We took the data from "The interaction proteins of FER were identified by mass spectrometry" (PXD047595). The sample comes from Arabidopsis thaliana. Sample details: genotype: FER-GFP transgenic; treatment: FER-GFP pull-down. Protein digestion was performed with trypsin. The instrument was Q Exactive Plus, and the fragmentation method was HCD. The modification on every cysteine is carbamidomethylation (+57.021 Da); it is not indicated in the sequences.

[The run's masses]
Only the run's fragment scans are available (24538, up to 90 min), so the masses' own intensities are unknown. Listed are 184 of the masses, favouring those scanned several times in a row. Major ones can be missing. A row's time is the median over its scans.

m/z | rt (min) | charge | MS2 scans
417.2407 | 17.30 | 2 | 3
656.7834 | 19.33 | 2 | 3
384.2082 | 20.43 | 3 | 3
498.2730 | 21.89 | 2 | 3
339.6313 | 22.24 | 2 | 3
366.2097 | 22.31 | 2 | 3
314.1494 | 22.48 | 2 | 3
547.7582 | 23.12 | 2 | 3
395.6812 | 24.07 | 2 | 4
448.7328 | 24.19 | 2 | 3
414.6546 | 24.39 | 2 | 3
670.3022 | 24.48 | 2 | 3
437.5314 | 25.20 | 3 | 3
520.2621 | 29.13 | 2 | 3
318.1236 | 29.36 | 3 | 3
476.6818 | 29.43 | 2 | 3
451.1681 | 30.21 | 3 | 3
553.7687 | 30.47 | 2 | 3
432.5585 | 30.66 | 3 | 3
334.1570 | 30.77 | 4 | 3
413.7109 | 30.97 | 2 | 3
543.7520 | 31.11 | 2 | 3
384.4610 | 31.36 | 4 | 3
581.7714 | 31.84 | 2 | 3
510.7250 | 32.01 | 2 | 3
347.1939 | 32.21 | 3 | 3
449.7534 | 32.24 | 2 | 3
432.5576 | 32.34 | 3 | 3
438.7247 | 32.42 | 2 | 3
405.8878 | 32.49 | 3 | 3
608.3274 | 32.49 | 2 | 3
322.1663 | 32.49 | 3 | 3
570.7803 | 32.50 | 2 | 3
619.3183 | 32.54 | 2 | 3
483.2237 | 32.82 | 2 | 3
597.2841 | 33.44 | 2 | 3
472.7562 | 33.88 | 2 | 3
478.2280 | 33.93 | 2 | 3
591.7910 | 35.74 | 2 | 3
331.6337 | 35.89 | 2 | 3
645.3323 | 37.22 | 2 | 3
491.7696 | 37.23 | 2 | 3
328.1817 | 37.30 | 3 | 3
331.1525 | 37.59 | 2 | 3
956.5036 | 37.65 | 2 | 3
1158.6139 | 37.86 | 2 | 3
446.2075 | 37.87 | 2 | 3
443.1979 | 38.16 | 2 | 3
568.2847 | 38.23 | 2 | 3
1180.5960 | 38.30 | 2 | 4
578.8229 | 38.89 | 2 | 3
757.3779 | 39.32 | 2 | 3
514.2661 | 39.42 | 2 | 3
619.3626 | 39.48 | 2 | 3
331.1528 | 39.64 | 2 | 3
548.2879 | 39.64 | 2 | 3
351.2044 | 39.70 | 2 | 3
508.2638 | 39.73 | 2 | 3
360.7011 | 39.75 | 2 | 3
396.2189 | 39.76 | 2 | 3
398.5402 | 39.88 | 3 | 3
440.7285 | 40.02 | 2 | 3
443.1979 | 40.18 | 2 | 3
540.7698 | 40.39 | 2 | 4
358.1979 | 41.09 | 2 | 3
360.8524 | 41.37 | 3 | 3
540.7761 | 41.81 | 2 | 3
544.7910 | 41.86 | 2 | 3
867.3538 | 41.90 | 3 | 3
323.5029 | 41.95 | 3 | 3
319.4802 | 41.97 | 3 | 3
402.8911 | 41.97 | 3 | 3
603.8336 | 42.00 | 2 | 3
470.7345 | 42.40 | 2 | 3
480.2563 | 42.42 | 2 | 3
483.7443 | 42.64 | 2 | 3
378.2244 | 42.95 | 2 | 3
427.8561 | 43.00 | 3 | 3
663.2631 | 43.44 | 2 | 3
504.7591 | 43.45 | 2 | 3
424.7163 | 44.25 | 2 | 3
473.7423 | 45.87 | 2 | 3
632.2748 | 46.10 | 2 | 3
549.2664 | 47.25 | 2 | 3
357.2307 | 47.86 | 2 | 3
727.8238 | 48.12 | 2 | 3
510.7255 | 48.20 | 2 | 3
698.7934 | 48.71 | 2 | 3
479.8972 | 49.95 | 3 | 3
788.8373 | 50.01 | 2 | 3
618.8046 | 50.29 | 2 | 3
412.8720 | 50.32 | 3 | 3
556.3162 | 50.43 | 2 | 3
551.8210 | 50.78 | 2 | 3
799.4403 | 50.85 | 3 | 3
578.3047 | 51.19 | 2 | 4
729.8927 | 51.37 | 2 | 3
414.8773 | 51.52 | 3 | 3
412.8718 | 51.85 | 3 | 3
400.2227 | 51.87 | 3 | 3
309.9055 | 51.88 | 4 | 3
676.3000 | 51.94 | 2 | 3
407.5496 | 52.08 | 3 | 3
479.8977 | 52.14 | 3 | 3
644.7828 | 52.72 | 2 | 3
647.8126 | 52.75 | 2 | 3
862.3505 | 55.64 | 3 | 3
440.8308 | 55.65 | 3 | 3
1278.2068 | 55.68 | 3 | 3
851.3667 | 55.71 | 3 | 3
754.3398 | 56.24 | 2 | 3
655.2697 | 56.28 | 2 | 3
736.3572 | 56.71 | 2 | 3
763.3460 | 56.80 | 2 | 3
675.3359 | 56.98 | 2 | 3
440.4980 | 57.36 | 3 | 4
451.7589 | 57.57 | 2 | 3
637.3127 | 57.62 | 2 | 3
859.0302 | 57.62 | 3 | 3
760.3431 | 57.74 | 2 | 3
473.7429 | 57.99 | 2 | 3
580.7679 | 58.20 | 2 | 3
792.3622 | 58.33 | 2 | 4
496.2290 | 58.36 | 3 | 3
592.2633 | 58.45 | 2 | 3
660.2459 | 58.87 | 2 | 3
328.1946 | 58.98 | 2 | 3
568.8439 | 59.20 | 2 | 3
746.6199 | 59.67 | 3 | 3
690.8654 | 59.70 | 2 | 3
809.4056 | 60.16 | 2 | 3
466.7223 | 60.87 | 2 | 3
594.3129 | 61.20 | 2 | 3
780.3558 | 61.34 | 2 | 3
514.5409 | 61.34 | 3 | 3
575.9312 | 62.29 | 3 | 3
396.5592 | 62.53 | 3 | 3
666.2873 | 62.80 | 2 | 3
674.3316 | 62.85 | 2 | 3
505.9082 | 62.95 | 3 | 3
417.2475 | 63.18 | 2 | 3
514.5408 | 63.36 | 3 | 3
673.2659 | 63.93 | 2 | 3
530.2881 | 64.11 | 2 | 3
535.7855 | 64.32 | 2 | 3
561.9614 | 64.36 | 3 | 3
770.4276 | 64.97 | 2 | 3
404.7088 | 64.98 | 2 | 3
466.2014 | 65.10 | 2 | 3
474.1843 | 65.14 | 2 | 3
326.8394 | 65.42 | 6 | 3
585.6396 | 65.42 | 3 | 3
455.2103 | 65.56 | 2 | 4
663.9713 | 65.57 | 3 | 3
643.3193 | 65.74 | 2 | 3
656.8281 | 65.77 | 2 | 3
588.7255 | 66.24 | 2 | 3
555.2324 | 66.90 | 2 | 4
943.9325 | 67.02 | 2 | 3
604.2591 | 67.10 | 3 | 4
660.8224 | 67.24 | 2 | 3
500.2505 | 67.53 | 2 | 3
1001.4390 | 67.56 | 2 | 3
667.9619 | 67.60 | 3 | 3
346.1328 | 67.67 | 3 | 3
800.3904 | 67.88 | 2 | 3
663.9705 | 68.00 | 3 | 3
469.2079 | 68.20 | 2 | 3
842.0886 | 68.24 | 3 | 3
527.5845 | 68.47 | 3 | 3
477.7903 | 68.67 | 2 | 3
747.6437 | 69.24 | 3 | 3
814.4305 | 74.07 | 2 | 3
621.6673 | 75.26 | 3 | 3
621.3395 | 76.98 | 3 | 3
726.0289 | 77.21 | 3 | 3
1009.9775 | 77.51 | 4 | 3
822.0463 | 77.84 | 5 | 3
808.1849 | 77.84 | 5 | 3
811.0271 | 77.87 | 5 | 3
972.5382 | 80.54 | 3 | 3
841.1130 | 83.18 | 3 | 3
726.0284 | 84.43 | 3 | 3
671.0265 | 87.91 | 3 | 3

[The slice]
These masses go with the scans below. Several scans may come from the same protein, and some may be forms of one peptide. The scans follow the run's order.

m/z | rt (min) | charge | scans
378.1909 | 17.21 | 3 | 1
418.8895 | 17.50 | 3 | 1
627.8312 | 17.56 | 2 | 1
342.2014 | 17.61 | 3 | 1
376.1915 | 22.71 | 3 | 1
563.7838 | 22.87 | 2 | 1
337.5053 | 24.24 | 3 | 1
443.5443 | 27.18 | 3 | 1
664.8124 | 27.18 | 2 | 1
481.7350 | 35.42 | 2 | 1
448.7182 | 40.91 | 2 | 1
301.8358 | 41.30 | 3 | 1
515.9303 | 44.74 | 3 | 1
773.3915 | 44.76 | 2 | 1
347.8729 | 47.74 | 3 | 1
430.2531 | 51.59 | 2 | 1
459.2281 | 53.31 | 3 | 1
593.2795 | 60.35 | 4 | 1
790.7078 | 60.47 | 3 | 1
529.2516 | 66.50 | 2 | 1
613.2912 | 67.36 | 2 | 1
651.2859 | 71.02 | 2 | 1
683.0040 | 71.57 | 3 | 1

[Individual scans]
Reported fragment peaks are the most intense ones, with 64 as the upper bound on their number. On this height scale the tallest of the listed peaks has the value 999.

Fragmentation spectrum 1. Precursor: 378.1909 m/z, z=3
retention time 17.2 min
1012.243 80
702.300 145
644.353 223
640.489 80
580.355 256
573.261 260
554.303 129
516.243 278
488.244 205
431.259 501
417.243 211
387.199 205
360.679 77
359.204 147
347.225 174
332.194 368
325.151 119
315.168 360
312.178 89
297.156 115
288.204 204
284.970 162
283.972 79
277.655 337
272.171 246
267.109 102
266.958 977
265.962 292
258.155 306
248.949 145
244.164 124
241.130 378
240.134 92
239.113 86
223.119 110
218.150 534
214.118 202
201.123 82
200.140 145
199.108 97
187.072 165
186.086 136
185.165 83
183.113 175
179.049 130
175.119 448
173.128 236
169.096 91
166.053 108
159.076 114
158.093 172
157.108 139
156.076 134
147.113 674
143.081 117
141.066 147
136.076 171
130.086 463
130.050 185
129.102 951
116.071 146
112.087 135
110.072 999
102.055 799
Annotation: 102.06 [E immonium], 112.09 [R-NH3 immonium], 129.10 [y(1)-H2O], 130.09 [y(1)-NH3], 147.11 [y(1)], 200.14 [y(2)-H2O], 201.12 [y(2)-NH3], 218.15 [y(2)], 241.13 [b(2)-NH3], 258.16 [b(2)], 315.17 [y(3)-NH3], 332.19 [y(3)], 359.20 [a(3)], 387.20 [b(3)], 431.26 [y(4)], 488.24 [a(4)], 516.24 [b(4)], 573.26 [b(5)], 702.30 [b(6)]
ID: TREEGEVNAK
P(correct): 0.99

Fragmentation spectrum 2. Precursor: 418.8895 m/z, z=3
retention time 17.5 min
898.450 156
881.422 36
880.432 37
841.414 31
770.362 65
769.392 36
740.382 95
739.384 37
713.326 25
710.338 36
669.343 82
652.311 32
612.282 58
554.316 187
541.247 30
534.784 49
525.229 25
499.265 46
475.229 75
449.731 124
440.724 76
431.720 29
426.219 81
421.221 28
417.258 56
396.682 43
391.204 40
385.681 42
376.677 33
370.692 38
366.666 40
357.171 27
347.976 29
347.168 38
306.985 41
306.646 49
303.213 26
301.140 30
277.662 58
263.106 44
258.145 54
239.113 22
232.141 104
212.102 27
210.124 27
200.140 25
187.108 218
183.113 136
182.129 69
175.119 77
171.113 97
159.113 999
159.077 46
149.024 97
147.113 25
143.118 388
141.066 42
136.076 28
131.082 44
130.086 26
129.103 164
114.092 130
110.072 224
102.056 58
Annotation: 110.07 [H immonium], 129.10 [y(1)-H2O], 130.09 [y(1)-NH3], 131.08 [int GT-CO], 141.07 [int GT-H2O], 143.12 [int VA-CO], 147.11 [y(1)], 159.08 [int GT], 159.11 [a(2)], 171.11 [int VA], 187.11 [b(2)], 258.15 [b(3)], 277.66 [y(4)²⁺], 303.21 [y(2)], 370.69 [y(6)²⁺], 417.26 [y(3)], 421.22 [y(7)²⁺], 440.72 [y(8)-H2O²⁺], 449.73 [y(8)²⁺], 499.27 [y(9)²⁺], 534.78 [y(10)²⁺], 554.32 [y(4)], 652.31 [y(5)-NH3], 669.34 [y(5)], 740.38 [y(6)], 880.43 [y(8)-H2O], 881.42 [y(8)-NH3], 898.45 [y(8)]
ID: SVAVGTADHNRK
P(correct): 0.99

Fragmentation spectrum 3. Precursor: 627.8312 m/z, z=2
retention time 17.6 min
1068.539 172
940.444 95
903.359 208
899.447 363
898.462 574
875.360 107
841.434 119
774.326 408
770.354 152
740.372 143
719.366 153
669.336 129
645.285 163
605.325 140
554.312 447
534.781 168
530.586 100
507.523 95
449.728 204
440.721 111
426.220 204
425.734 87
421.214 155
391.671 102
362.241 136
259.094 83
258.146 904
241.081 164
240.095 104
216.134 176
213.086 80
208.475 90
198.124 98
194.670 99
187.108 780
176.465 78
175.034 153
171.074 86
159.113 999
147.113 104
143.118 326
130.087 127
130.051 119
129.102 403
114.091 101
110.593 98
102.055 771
The same neutral mass as scan 2, in a different charge state and at about the same time. Recurring here: that scan's y(1), y(4), y(5), y(6), y(7)²⁺, y(8), y(8)²⁺ and y(10)²⁺.
Annotation: 129.10 [y(1)-H2O], 130.09 [y(1)-NH3], 147.11 [y(1)], 159.11 [a(2)], 187.11 [b(2)], 258.15 [b(3)], 421.21 [y(7)²⁺], 440.72 [y(8)-H2O²⁺], 449.73 [y(8)²⁺], 534.78 [y(10)²⁺], 554.31 [y(4)], 669.34 [y(5)], 740.37 [y(6)], 841.43 [y(7)], 898.46 [y(8)], 1068.54 [y(10)]
ID: SVAVGTADHNRK
P(correct): 0.99

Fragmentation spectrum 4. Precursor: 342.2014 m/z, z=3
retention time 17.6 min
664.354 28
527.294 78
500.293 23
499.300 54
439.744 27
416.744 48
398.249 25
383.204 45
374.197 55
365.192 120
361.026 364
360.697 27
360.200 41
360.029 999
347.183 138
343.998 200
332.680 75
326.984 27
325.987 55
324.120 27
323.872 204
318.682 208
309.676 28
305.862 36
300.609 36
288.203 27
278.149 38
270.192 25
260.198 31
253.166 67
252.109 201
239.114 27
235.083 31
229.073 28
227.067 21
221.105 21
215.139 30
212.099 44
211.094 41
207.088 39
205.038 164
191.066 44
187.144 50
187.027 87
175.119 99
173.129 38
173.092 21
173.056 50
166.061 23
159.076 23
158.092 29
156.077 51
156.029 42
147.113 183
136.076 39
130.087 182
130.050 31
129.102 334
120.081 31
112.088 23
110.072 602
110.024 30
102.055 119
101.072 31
Annotation: 101.07 [Q immonium], 102.06 [E immonium], 110.07 [H immonium], 112.09 [R-NH3 immonium], 129.10 [y(1)-H2O], 130.09 [y(1)-NH3], 147.11 [y(1)], 253.17 [b(2)-NH3], 260.20 [y(2)], 270.19 [b(2)], 332.68 [b(5)²⁺], 374.20 [b(6)-H2O²⁺], 383.20 [b(6)²⁺], 398.25 [b(3)], 439.74 [b(7)²⁺], 499.30 [a(4)], 527.29 [b(4)], 664.35 [b(5)]
ID: LRQEHTLK
P(correct): 0.99

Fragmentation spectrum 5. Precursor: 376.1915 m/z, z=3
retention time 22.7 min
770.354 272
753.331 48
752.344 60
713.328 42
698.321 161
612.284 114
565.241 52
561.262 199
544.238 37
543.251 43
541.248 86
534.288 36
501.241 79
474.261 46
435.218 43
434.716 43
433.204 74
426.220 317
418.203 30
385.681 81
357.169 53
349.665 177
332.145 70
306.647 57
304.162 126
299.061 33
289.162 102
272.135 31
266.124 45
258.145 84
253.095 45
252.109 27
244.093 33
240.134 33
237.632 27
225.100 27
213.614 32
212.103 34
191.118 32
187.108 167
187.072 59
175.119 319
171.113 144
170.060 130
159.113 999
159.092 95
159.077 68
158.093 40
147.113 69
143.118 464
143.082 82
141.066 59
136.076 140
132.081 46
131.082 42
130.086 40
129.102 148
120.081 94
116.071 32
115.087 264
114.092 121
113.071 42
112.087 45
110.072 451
Compared with scan 2, this peptide measures about 128.09 Da lighter. Shared peaks include that scan's b(2) and b(3). Moved by the same mass, divided by the ion's charge: scan 2's y(2) to 175.12 (y(1) here), y(3) to 289.16 (y(2) here), y(4) to 426.22 (y(3) here), y(4)²⁺ to 213.61 (y(3)²⁺ here), y(5) to 541.25 (y(4) here).
Annotation: 110.07 [H immonium], 112.09 [R-NH3 immonium], 131.08 [int GT-CO], 141.07 [int GT-H2O], 143.12 [int VA-CO], 158.09 [y(1)-NH3], 159.08 [int GT], 159.11 [a(2)], 171.11 [int VA], 175.12 [y(1)], 187.07 [int AD], 187.11 [b(2)], 213.61 [y(3)²⁺], 225.10 [int DH-CO], 240.13 [b(3)-H2O], 252.11 [int HN], 253.10 [int DH], 258.15 [b(3)], 272.14 [y(2)-NH3], 289.16 [y(2)], 306.65 [y(5)²⁺], 357.17 [y(6)²⁺], 385.68 [y(7)²⁺], 426.22 [y(3)], 435.22 [y(8)²⁺], 541.25 [y(4)], 612.28 [y(5)], 713.33 [y(6)], 752.34 [y(7)-H2O], 753.33 [y(7)-NH3], 770.35 [y(7)]
ID: SVAVGTADHNR
P(correct): 0.99

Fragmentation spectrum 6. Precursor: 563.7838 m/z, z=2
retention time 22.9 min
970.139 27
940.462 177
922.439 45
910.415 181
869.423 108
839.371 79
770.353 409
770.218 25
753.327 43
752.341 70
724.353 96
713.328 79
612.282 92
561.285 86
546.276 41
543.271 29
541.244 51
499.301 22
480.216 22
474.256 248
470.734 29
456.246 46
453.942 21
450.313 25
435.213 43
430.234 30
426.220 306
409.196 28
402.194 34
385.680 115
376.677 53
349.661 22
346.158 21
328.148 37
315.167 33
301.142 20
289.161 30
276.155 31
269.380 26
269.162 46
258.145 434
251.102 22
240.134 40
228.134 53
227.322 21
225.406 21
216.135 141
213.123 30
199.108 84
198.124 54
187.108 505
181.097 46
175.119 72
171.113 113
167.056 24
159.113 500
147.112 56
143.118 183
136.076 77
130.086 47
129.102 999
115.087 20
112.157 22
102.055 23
Same neutral mass as scan 5, in a different charge state and at about the same time. Recurring here: that scan's y(2), y(3), y(4), y(5), y(6), y(7), y(7)²⁺ and y(8)²⁺.
Annotation: 143.12 [int VA-CO], 159.11 [a(2)], 171.11 [int VA], 175.12 [y(1)], 187.11 [b(2)], 228.13 [int AVG], 240.13 [b(3)-H2O], 258.15 [b(3)], 289.16 [y(2)], 376.68 [y(7)-H2O²⁺], 385.68 [y(7)²⁺], 409.20 [y(3)-NH3], 426.22 [y(3)], 435.21 [y(8)²⁺], 470.73 [y(9)²⁺], 541.24 [y(4)], 612.28 [y(5)], 713.33 [y(6)], 752.34 [y(7)-H2O], 753.33 [y(7)-NH3], 770.35 [y(7)], 869.42 [y(8)], 922.44 [y(9)-H2O], 940.46 [y(9)]
ID: SVAVGTADHNR
P(correct): 0.99

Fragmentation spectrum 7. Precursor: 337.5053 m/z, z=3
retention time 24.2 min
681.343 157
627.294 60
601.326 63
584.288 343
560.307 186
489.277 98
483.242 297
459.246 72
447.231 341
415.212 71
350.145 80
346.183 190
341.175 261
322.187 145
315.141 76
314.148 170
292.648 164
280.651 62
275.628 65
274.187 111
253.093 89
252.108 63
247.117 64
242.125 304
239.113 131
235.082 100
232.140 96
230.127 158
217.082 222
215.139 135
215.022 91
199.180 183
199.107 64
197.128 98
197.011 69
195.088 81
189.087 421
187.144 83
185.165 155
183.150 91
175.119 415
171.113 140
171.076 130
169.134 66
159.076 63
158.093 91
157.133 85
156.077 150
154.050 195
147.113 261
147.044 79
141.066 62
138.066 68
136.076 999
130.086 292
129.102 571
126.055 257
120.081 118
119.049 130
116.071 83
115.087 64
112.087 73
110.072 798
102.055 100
Annotation: 102.06 [E immonium], 110.07 [H immonium], 112.09 [R-NH3 immonium], 158.09 [y(1)-NH3], 175.12 [y(1)], 189.09 [a(2)], 217.08 [b(2)], 232.14 [y(2)], 242.13 [y(4)²⁺], 292.65 [y(5)²⁺], 341.18 [y(6)²⁺], 346.18 [y(3)], 483.24 [y(4)], 584.29 [y(5)], 681.34 [y(6)]
ID: SEIPTHNGR
P(correct): 0.99

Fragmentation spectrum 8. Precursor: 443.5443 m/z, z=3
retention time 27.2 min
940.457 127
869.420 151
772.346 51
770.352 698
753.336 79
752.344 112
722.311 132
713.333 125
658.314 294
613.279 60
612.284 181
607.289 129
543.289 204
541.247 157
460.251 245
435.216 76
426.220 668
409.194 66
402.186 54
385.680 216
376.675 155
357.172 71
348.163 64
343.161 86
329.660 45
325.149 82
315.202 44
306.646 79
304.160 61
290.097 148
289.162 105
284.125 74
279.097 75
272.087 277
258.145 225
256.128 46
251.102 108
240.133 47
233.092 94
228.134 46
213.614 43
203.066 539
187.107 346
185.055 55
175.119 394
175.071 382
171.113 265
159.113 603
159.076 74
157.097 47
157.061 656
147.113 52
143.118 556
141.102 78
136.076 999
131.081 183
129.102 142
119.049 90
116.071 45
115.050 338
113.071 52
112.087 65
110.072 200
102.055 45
Compared with scan 6, the neutral mass is about 202.06 Da heavier. The peaks in common include that scan's y(4), y(5), y(6), y(7), y(7)²⁺, y(8), y(8)²⁺ and y(9).
Annotation: 110.07 [H immonium], 112.09 [R-NH3 immonium], 129.10 [int VG-CO], 131.08 [int GT-CO], 143.12 [int VA-CO], 157.10 [int VG], 159.08 [int GT], 159.11 [int SV-CO], 171.11 [int VA], 175.07 [a(2)], 175.12 [y(1)], 185.06 [b(2)-H2O], 187.11 [int SV], 203.07 [b(2)], 213.61 [y(3)²⁺], 228.13 [int AVG], 240.13 [int SVA-H2O], 258.15 [int SVA], 272.09 [b(3)-H2O], 289.16 [y(2)], 290.10 [b(3)], 306.65 [y(5)²⁺], 348.16 [y(6)-H2O²⁺], 357.17 [y(6)²⁺], 376.68 [y(7)-H2O²⁺], 385.68 [y(7)²⁺], 409.19 [y(3)-NH3], 426.22 [y(3)], 435.22 [y(8)²⁺], 541.25 [y(4)], 612.28 [y(5)], 713.33 [y(6)], 752.34 [y(7)-H2O], 770.35 [y(7)], 869.42 [y(8)], 940.46 [y(9)]
ID: SDSVAVGTADHNR
P(correct): 0.99

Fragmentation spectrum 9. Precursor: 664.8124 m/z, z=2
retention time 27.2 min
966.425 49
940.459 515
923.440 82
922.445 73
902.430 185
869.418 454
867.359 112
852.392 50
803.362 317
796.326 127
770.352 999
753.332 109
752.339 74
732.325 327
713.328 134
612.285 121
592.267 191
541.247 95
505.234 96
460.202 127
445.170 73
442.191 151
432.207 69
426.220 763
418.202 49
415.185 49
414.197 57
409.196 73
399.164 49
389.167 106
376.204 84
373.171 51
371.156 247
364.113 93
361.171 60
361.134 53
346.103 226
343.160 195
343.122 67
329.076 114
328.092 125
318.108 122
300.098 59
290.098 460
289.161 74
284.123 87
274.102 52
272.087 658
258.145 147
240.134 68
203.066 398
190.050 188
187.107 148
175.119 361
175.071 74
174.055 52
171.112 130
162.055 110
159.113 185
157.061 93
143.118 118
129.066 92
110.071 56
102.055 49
Same neutral mass as scan 8, in a different charge state and at about the same time. The peaks in common include that scan's y(2), y(3), y(4), y(5), y(6), y(7), y(8) and y(9).
Annotation: 110.07 [H immonium], 143.12 [int VA-CO], 159.11 [int SV-CO], 171.11 [int VA], 175.07 [a(2)], 175.12 [y(1)], 187.11 [int SV], 203.07 [b(2)], 240.13 [int SVA-H2O], 258.15 [int SVA], 272.09 [b(3)-H2O], 289.16 [y(2)], 290.10 [b(3)], 361.17 [a(4)], 371.16 [b(4)-H2O], 373.17 [int DSVA], 389.17 [b(4)], 409.20 [y(3)-NH3], 426.22 [y(3)], 432.21 [a(5)], 442.19 [b(5)-H2O], 460.20 [b(5)], 541.25 [y(4)], 612.29 [y(5)], 713.33 [y(6)], 752.34 [y(7)-H2O], 753.33 [y(7)-NH3], 770.35 [y(7)], 852.39 [y(8)-NH3], 869.42 [y(8)], 922.45 [y(9)-H2O], 940.46 [y(9)]
ID: SDSVAVGTADHNR
P(correct): 0.99

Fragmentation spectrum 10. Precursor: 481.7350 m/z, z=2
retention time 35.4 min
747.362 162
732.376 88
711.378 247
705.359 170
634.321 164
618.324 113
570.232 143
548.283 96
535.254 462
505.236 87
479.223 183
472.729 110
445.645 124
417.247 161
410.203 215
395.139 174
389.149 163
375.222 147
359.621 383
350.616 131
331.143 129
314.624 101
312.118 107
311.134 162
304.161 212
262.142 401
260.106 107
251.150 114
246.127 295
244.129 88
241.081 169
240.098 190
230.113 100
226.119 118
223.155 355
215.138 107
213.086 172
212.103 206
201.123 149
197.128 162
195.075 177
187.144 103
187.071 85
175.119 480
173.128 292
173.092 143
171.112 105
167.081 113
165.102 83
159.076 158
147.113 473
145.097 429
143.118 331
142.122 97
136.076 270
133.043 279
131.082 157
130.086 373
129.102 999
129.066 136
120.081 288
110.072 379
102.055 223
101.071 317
Annotation: 101.07 [a(1)], 102.06 [E immonium], 129.10 [y(1)-H2O], 130.09 [y(1)-NH3], 133.04 [C(cam) immonium], 147.11 [y(1)], 230.11 [a(2)], 240.10 [b(2)-H2O], 241.08 [b(2)-NH3], 244.13 [y(2)-H2O], 262.14 [y(2)], 311.13 [b(3)-H2O], 312.12 [b(3)-NH3], 331.14 [int AVC], 375.22 [y(3)], 389.15 [int CID], 410.20 [b(4)-H2O], 472.73 [p-H2O²⁺], 535.25 [y(4)], 570.23 [b(5)-H2O], 634.32 [y(5)], 705.36 [y(6)]
ID: QEAVCIDK
P(correct): 0.99

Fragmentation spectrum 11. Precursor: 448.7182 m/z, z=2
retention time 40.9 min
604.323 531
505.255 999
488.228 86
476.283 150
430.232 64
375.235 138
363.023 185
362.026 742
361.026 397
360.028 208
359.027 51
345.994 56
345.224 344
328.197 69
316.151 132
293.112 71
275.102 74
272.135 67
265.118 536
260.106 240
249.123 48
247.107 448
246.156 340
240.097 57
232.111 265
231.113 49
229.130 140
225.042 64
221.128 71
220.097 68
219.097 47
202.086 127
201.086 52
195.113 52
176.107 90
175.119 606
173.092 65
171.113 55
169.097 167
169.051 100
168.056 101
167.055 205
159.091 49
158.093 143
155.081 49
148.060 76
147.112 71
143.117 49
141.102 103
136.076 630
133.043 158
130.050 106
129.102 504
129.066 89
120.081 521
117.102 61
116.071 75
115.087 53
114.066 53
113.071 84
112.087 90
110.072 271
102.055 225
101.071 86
Annotation: 102.06 [a(1)], 112.09 [R-NH3 immonium], 133.04 [C(cam) immonium], 136.08 [Y immonium], 143.12 [int VA-CO], 158.09 [y(1)-NH3], 171.11 [int VA], 175.12 [y(1)], 229.13 [y(2)-NH3], 232.11 [int VC-CO], 246.16 [y(2)], 260.11 [int VC], 265.12 [a(2)], 275.10 [b(2)-H2O], 293.11 [b(2)], 328.20 [y(3)-NH3], 345.22 [y(3)], 488.23 [y(4)-NH3], 505.26 [y(4)], 604.32 [y(5)]
ID: EYVCVAR
P(correct): 0.99

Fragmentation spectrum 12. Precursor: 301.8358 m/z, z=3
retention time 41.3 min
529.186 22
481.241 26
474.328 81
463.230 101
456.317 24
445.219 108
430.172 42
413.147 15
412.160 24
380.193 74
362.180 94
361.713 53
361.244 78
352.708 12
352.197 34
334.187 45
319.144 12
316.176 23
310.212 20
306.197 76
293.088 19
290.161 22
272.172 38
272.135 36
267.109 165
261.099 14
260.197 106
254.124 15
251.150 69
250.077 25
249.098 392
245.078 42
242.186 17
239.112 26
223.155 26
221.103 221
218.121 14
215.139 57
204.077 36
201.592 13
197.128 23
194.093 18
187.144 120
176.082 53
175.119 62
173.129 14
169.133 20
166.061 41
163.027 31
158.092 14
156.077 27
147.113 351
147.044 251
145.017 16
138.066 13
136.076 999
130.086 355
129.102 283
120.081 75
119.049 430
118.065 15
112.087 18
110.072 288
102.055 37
Annotation: 102.06 [E immonium], 110.07 [H immonium], 129.10 [y(1)-H2O], 130.09 [y(1)-NH3], 136.08 [Y immonium], 147.11 [y(1)], 187.14 [int LT-CO], 197.13 [int LT-H2O], 215.14 [int LT], 223.16 [int HL-CO], 239.11 [int EH-CO], 242.19 [y(2)-H2O], 249.10 [int EH-H2O], 251.15 [int HL], 260.20 [y(2)], 267.11 [int EH], 272.14 [b(4)²⁺], 306.20 [y(5)²⁺], 334.19 [int HLT-H2O], 352.20 [int HLT], 361.24 [y(3)], 361.71 [y(6)-H2O²⁺], 362.18 [int EHL-H2O], 380.19 [int EHL], 412.16 [b(3)-H2O], 430.17 [b(3)], 456.32 [y(4)-H2O], 474.33 [y(4)], 481.24 [int EHLT]
ID: YEHLTIK
P(correct): 0.99

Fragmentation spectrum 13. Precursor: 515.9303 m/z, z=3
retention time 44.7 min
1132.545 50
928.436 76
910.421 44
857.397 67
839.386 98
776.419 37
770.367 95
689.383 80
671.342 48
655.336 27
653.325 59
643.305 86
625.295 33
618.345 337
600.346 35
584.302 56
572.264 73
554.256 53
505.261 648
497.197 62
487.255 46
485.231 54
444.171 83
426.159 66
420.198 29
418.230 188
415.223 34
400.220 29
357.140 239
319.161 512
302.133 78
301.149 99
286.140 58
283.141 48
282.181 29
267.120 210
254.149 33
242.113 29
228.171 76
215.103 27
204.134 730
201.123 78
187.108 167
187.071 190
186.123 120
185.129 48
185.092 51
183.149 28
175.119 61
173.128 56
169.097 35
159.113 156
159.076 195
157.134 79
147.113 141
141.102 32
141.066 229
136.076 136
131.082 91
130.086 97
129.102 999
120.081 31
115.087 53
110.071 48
Annotation: 129.10 [y(1)-H2O], 130.09 [y(1)-NH3], 147.11 [y(1)], 157.13 [int AL-CO], 159.08 [a(2)], 173.13 [int LS-CO], 185.09 [int PS], 185.13 [int AL], 186.12 [y(2)-H2O], 187.07 [b(2)], 187.11 [y(2)-NH3], 201.12 [int LS], 204.13 [y(2)], 215.10 [int DV], 228.17 [int VK], 242.11 [int PSG], 286.14 [b(3)], 301.15 [y(3)-H2O], 302.13 [y(3)-NH3], 319.16 [y(3)], 357.14 [int PSGD], 400.22 [y(4)-H2O], 418.23 [y(4)], 420.20 [b(9)-H2O²⁺], 444.17 [int PSGDS], 487.26 [y(5)-H2O], 505.26 [y(5)], 618.35 [y(6)], 655.34 [b(7)], 689.38 [y(7)], 770.37 [b(8)], 776.42 [y(8)], 839.39 [b(9)-H2O], 857.40 [b(9)], 910.42 [b(10)-H2O], 928.44 [b(10)], 1132.55 [y(12)]
ID: ADVKPSGDSALSVDGK
P(correct): 0.99

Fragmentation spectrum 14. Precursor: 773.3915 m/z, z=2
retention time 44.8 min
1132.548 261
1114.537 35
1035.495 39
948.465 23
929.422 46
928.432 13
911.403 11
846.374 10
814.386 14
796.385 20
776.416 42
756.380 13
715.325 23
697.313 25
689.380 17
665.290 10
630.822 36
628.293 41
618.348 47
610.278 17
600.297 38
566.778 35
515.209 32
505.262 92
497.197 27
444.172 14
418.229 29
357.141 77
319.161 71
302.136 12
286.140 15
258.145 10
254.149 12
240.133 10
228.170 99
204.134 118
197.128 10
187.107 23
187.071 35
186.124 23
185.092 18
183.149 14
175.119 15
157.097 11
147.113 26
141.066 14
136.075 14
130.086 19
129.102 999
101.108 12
Same neutral mass as scan 13, in a different charge state and at about the same time. The peaks in common include scan 13's y(2), y(3), y(4), y(5), y(6), y(7), y(8) and y(12).
Annotation: 101.11 [K immonium], 129.10 [y(1)-H2O], 130.09 [y(1)-NH3], 147.11 [y(1)], 186.12 [y(2)-H2O], 187.07 [b(2)], 187.11 [y(2)-NH3], 204.13 [y(2)], 258.15 [a(3)], 286.14 [b(3)], 302.14 [y(3)-NH3], 319.16 [y(3)], 357.14 [int PSGD], 418.23 [y(4)], 444.17 [int PSGDS], 505.26 [y(5)], 515.21 [int PSGDSA], 566.78 [y(12)²⁺], 618.35 [y(6)], 630.82 [y(13)²⁺], 689.38 [y(7)], 776.42 [y(8)], 911.40 [b(10)-NH3], 928.43 [b(10)], 948.47 [y(10)], 1035.50 [y(11)], 1114.54 [y(12)-H2O], 1132.55 [y(12)]
ID: ADVKPSGDSALSVDGK
P(correct): 0.99

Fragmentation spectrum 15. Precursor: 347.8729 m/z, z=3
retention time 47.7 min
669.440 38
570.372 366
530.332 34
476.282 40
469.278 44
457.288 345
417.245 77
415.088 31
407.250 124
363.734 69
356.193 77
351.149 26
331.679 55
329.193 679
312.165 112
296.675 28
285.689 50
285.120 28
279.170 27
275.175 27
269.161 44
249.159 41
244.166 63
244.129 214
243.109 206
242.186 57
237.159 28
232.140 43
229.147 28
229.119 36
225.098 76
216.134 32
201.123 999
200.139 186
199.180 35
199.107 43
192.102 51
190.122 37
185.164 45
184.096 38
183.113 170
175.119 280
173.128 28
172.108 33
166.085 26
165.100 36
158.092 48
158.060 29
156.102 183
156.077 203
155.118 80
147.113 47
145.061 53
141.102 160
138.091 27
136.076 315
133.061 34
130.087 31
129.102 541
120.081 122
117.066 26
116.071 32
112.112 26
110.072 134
Annotation: 117.07 [int SG-CO], 145.06 [int SG], 158.09 [y(1)-NH3], 165.10 [y(3)²⁺], 175.12 [y(1)], 201.12 [a(2)], 229.12 [b(2)], 229.15 [y(4)²⁺], 232.14 [y(2)], 242.19 [int IK], 244.13 [int SGV], 285.69 [y(5)²⁺], 312.17 [y(3)-NH3], 329.19 [y(3)], 363.73 [y(7)²⁺], 407.25 [y(8)²⁺], 457.29 [y(4)], 570.37 [y(5)], 669.44 [y(6)]
ID: DISGVIKPGR
P(correct): 0.99

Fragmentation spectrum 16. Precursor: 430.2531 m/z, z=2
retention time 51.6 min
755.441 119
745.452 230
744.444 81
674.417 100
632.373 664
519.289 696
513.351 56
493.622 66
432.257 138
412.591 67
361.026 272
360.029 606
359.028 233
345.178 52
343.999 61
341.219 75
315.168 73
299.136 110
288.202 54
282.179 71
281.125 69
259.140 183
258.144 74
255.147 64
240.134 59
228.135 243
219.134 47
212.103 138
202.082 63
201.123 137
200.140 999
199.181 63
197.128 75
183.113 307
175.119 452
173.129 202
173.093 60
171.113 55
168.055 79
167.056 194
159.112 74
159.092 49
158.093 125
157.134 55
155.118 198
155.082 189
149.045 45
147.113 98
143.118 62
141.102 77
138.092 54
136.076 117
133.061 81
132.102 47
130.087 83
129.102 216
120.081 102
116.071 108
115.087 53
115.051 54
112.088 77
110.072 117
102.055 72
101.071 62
Annotation: 112.09 [R-NH3 immonium], 158.09 [y(1)-NH3], 175.12 [y(1)], 200.14 [a(2)], 228.14 [b(2)], 240.13 [int ISG-H2O], 258.14 [int ISG], 259.14 [y(2)-NH3], 341.22 [b(3)], 345.18 [int SGVT], 432.26 [y(4)], 519.29 [y(5)], 632.37 [y(6)], 745.45 [y(7)]
ID: NLISGVTR
P(correct): 0.99

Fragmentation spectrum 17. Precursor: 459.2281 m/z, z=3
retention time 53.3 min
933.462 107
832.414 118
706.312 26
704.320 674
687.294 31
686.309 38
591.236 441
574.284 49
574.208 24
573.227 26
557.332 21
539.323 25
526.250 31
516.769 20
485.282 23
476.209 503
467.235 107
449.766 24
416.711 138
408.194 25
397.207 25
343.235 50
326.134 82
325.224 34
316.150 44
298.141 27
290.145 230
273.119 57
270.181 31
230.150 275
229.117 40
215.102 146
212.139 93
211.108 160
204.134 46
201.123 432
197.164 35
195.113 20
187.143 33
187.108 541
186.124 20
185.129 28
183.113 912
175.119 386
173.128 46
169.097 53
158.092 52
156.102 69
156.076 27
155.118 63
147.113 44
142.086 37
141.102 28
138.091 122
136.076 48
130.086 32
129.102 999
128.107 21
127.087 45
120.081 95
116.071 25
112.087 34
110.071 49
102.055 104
Annotation: 102.06 [a(1)], 112.09 [R-NH3 immonium], 158.09 [y(1)-NH3], 175.12 [y(1)], 187.11 [int VD-CO], 201.12 [a(2)], 211.11 [b(2)-H2O], 212.14 [int TK-H2O], 215.10 [int VD], 229.12 [b(2)], 230.15 [int TK], 273.12 [y(2)-NH3], 290.15 [y(2)], 316.15 [a(3)], 325.22 [int TKL-H2O], 326.13 [b(3)-H2O], 343.24 [int TKL], 408.19 [y(7)-NH3²⁺], 416.71 [y(7)²⁺], 467.24 [y(8)²⁺], 476.21 [y(4)], 516.77 [y(9)²⁺], 526.25 [b(5)-H2O], 573.23 [y(5)-H2O], 574.21 [y(5)-NH3], 574.28 [y(10)²⁺], 591.24 [y(5)], 686.31 [y(6)-H2O], 687.29 [y(6)-NH3], 704.32 [y(6)], 832.41 [y(7)], 933.46 [y(8)]
ID: EVDVTKLDGEDR
P(correct): 0.99

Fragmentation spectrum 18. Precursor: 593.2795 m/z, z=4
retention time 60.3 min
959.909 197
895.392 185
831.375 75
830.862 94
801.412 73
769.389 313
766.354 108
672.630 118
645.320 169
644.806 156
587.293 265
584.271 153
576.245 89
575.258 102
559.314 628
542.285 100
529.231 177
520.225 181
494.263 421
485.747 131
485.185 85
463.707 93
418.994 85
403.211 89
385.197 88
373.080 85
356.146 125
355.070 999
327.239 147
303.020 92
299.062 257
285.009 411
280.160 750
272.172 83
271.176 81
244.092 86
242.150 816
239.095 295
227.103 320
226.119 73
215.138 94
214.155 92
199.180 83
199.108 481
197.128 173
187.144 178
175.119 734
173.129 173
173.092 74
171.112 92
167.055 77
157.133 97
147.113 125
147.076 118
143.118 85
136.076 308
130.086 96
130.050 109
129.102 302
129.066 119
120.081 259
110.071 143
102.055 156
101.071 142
Annotation: 101.07 [a(2)], 102.06 [E immonium], 129.07 [b(2)], 175.12 [y(1)], 214.16 [a(3)], 242.15 [b(3)], 280.16 [y(4)²⁺], 356.15 [int PEE], 485.19 [int PEEE], 485.75 [y(8)-NH3²⁺], 494.26 [y(8)²⁺], 542.29 [y(4)-NH3], 559.31 [y(4)], 587.29 [y(10)²⁺], 644.81 [y(11)²⁺], 672.63 [y(17)³⁺], 766.35 [y(13)²⁺], 895.39 [y(15)²⁺], 959.91 [y(16)²⁺]
ID: AGLLPEEENEDADQGKDPMRR
P(correct): 0.99

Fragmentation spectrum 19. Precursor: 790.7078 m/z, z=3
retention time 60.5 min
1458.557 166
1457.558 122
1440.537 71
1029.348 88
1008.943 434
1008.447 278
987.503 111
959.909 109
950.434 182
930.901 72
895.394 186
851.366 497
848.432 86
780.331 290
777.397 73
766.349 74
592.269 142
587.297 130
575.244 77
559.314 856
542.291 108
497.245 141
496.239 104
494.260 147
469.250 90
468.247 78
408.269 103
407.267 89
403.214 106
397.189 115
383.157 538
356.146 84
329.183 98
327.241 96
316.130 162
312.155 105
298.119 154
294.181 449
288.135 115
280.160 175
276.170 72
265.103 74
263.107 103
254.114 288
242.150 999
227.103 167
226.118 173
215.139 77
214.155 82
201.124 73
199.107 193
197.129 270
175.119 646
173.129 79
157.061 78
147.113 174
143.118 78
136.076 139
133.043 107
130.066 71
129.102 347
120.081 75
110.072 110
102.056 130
Same neutral mass as scan 18, at another charge and at about the same time. Recurring here: scan 18's y(1), y(4), y(4)²⁺, y(8)²⁺, y(10)²⁺, y(13)²⁺, y(15)²⁺ and y(16)²⁺.
Annotation: 102.06 [E immonium], 175.12 [y(1)], 214.16 [a(3)], 242.15 [b(3)], 280.16 [y(4)²⁺], 356.15 [int PEE], 494.26 [y(8)²⁺], 542.29 [y(4)-NH3], 559.31 [y(4)], 587.30 [y(10)²⁺], 766.35 [y(13)²⁺], 895.39 [y(15)²⁺], 959.91 [y(16)²⁺], 987.50 [y(8)], 1008.45 [y(17)²⁺], 1008.94 [y(17)²⁺ 13C]
ID: AGLLPEEENEDADQGKDPMRR
P(correct): 0.90

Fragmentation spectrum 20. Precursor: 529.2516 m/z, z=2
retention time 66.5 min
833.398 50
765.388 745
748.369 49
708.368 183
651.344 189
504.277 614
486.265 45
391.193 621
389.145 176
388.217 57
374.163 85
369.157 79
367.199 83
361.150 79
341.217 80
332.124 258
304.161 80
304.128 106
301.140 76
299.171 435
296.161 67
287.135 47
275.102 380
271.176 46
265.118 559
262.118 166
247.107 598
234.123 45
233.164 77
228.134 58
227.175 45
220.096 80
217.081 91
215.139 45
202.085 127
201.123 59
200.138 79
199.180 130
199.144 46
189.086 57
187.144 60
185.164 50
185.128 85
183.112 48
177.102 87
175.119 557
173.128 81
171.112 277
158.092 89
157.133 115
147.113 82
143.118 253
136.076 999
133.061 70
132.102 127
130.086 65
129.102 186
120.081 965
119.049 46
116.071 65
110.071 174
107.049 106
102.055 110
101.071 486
Annotation: 102.06 [a(1)], 120.08 [F immonium], 136.08 [Y immonium], 158.09 [y(1)-NH3], 173.13 [int LS-CO], 175.12 [y(1)], 183.11 [int LS-H2O], 189.09 [int SE-CO], 201.12 [int LS], 217.08 [int SE], 262.12 [int GGF], 265.12 [a(2)], 275.10 [b(2)-H2O], 287.14 [y(2)-NH3], 304.16 [y(2)], 332.12 [b(3)-H2O], 374.16 [y(3)-NH3], 389.15 [b(4)-H2O], 391.19 [y(3)], 486.27 [y(4)-H2O], 504.28 [y(4)], 651.34 [y(5)], 708.37 [y(6)], 765.39 [y(7)]
ID: EYGGFLSER
P(correct): 0.99

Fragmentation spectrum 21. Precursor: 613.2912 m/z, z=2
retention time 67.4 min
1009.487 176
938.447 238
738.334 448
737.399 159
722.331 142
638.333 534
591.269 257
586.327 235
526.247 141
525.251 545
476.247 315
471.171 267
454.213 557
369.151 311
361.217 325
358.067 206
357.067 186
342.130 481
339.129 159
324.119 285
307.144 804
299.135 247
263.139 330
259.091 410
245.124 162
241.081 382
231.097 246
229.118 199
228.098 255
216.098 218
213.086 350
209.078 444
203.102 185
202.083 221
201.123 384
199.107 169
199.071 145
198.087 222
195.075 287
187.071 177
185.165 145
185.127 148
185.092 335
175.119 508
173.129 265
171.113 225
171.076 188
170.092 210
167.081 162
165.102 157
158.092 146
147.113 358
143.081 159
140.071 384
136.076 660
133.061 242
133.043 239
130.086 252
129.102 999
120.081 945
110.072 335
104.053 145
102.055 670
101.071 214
Annotation: 102.06 [a(1)], 120.08 [F immonium], 129.10 [y(1)-H2O], 130.09 [y(1)-NH3], 133.04 [C(cam) immonium], 147.11 [y(1)], 203.10 [a(2)], 213.09 [b(2)-H2O], 231.10 [b(2)], 307.14 [y(2)], 342.13 [b(3)-H2O], 454.21 [y(3)], 471.17 [b(4)-H2O], 525.25 [y(4)], 638.33 [y(5)], 737.40 [y(6)]
ID: ETEEVLAFCK
P(correct): 0.99

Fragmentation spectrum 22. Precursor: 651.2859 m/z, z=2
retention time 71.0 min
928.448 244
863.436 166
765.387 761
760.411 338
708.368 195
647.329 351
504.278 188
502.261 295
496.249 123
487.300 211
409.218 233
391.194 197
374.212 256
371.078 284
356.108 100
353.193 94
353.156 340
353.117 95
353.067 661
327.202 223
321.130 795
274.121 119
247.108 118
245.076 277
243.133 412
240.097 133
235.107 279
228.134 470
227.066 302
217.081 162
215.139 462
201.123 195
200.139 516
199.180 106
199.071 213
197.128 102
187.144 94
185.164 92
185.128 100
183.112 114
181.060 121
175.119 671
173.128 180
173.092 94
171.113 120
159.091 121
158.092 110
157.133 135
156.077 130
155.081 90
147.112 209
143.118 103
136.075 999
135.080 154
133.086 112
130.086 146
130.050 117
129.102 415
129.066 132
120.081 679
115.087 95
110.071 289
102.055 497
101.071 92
Against scan 20, the neutral mass is about 244.07 Da heavier. Shared peaks include that scan's y(1), y(3), y(4), y(6) and y(7).
Annotation: 102.06 [a(1)], 120.08 [F immonium], 136.08 [Y immonium], 158.09 [y(1)-NH3], 175.12 [y(1)], 217.08 [a(2)], 227.07 [b(2)-H2O], 245.08 [b(2)], 356.11 [b(3)-H2O], 391.19 [y(3)], 504.28 [y(4)], 708.37 [y(6)], 765.39 [y(7)], 928.45 [y(8)]
ID: EDEYGGFLSER
P(correct): 0.99

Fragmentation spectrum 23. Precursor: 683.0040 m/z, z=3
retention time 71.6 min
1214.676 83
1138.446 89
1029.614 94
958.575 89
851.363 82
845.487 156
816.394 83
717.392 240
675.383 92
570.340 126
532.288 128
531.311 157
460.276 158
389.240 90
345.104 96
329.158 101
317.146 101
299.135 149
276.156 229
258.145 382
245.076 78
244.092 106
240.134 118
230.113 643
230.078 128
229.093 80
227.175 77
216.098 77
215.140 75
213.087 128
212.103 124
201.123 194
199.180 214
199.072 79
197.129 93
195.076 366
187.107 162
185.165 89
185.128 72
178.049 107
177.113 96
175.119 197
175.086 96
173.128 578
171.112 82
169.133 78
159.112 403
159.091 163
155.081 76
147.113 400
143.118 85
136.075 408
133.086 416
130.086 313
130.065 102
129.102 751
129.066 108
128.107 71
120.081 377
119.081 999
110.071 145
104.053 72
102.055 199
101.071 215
Annotation: 101.07 [Q immonium], 102.06 [E immonium], 129.10 [y(1)-H2O], 130.09 [y(1)-NH3], 147.11 [y(1)], 159.09 [W immonium], 212.10 [b(2)-H2O], 213.09 [b(2)-NH3], 230.11 [b(2)], 258.15 [y(2)-H2O], 276.16 [y(2)], 299.14 [b(3)-H2O], 317.15 [b(3)], 329.16 [int WAA], 345.10 [int NDD], 389.24 [y(3)], 460.28 [y(4)], 531.31 [y(5)], 717.39 [y(6)], 816.39 [y(14)²⁺], 845.49 [y(7)], 958.58 [y(8)], 1029.61 [y(9)]
ID: TQSVNDDEEALKWAAIEK
P(correct): 0.99

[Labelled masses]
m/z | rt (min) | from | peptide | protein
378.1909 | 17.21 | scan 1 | TREEGEVNAK | At1g17220
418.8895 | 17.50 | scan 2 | SVAVGTADHNRK | BGLU23
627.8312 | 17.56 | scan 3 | SVAVGTADHNRK | BGLU23
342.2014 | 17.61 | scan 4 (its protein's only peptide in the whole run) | LRQEHTLK | UGGT (rests on one peptide)
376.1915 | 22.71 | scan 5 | SVAVGTADHNR | BGLU23
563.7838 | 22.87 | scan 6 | SVAVGTADHNR | BGLU23
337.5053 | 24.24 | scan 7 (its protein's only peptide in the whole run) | SEIPTHNGR | CYP21-3 (rests on one peptide)
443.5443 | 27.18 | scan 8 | SDSVAVGTADHNR | BGLU23
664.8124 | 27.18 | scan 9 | SDSVAVGTADHNR | BGLU23
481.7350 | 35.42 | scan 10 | QEAVCIDK | BGLU23
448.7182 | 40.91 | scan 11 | EYVCVAR | CBF5
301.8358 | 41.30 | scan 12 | YEHLTIK | ABCG36
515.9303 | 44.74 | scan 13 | ADVKPSGDSALSVDGK | GAPA2
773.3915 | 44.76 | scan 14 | ADVKPSGDSALSVDGK | GAPA2
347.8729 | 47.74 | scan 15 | DISGVIKPGR | ABCG36
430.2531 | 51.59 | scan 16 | NLISGVTR | RPL9B
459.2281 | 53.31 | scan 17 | EVDVTKLDGEDR | ABCG36
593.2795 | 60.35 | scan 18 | AGLLPEEENEDADQGKDPMRR | ABCG36
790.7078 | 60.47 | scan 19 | AGLLPEEENEDADQGKDPMRR | ABCG36
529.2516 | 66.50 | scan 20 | EYGGFLSER | BGLU23 (or a close relative)
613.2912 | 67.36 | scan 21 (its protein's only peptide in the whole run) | ETEEVLAFCK | CAD4 (rests on one peptide)
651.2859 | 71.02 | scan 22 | EDEYGGFLSER | BGLU23 (or a close relative)
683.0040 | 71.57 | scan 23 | TQSVNDDEEALKWAAIEK | ABCG36

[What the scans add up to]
- Scans 2, 3, 5, 6, 8, 9, 10, 20 and 22: 6 peptides of Beta-glucosidase 23 (BGLU23, Q9SR37). These scans cover residues 165-175, 428-441 and 452-459 of its 524 residues. 2 of the peptides could also come from a close relative.
- Scans 12, 15, 17, 18, 19 and 23: 5 peptides of ABC transporter G family member 36 (ABCG36, Q9XIE2). These scans cover residues 43-60, 89-100, 140-146, 189-198 and 802-822 of its 1469 residues.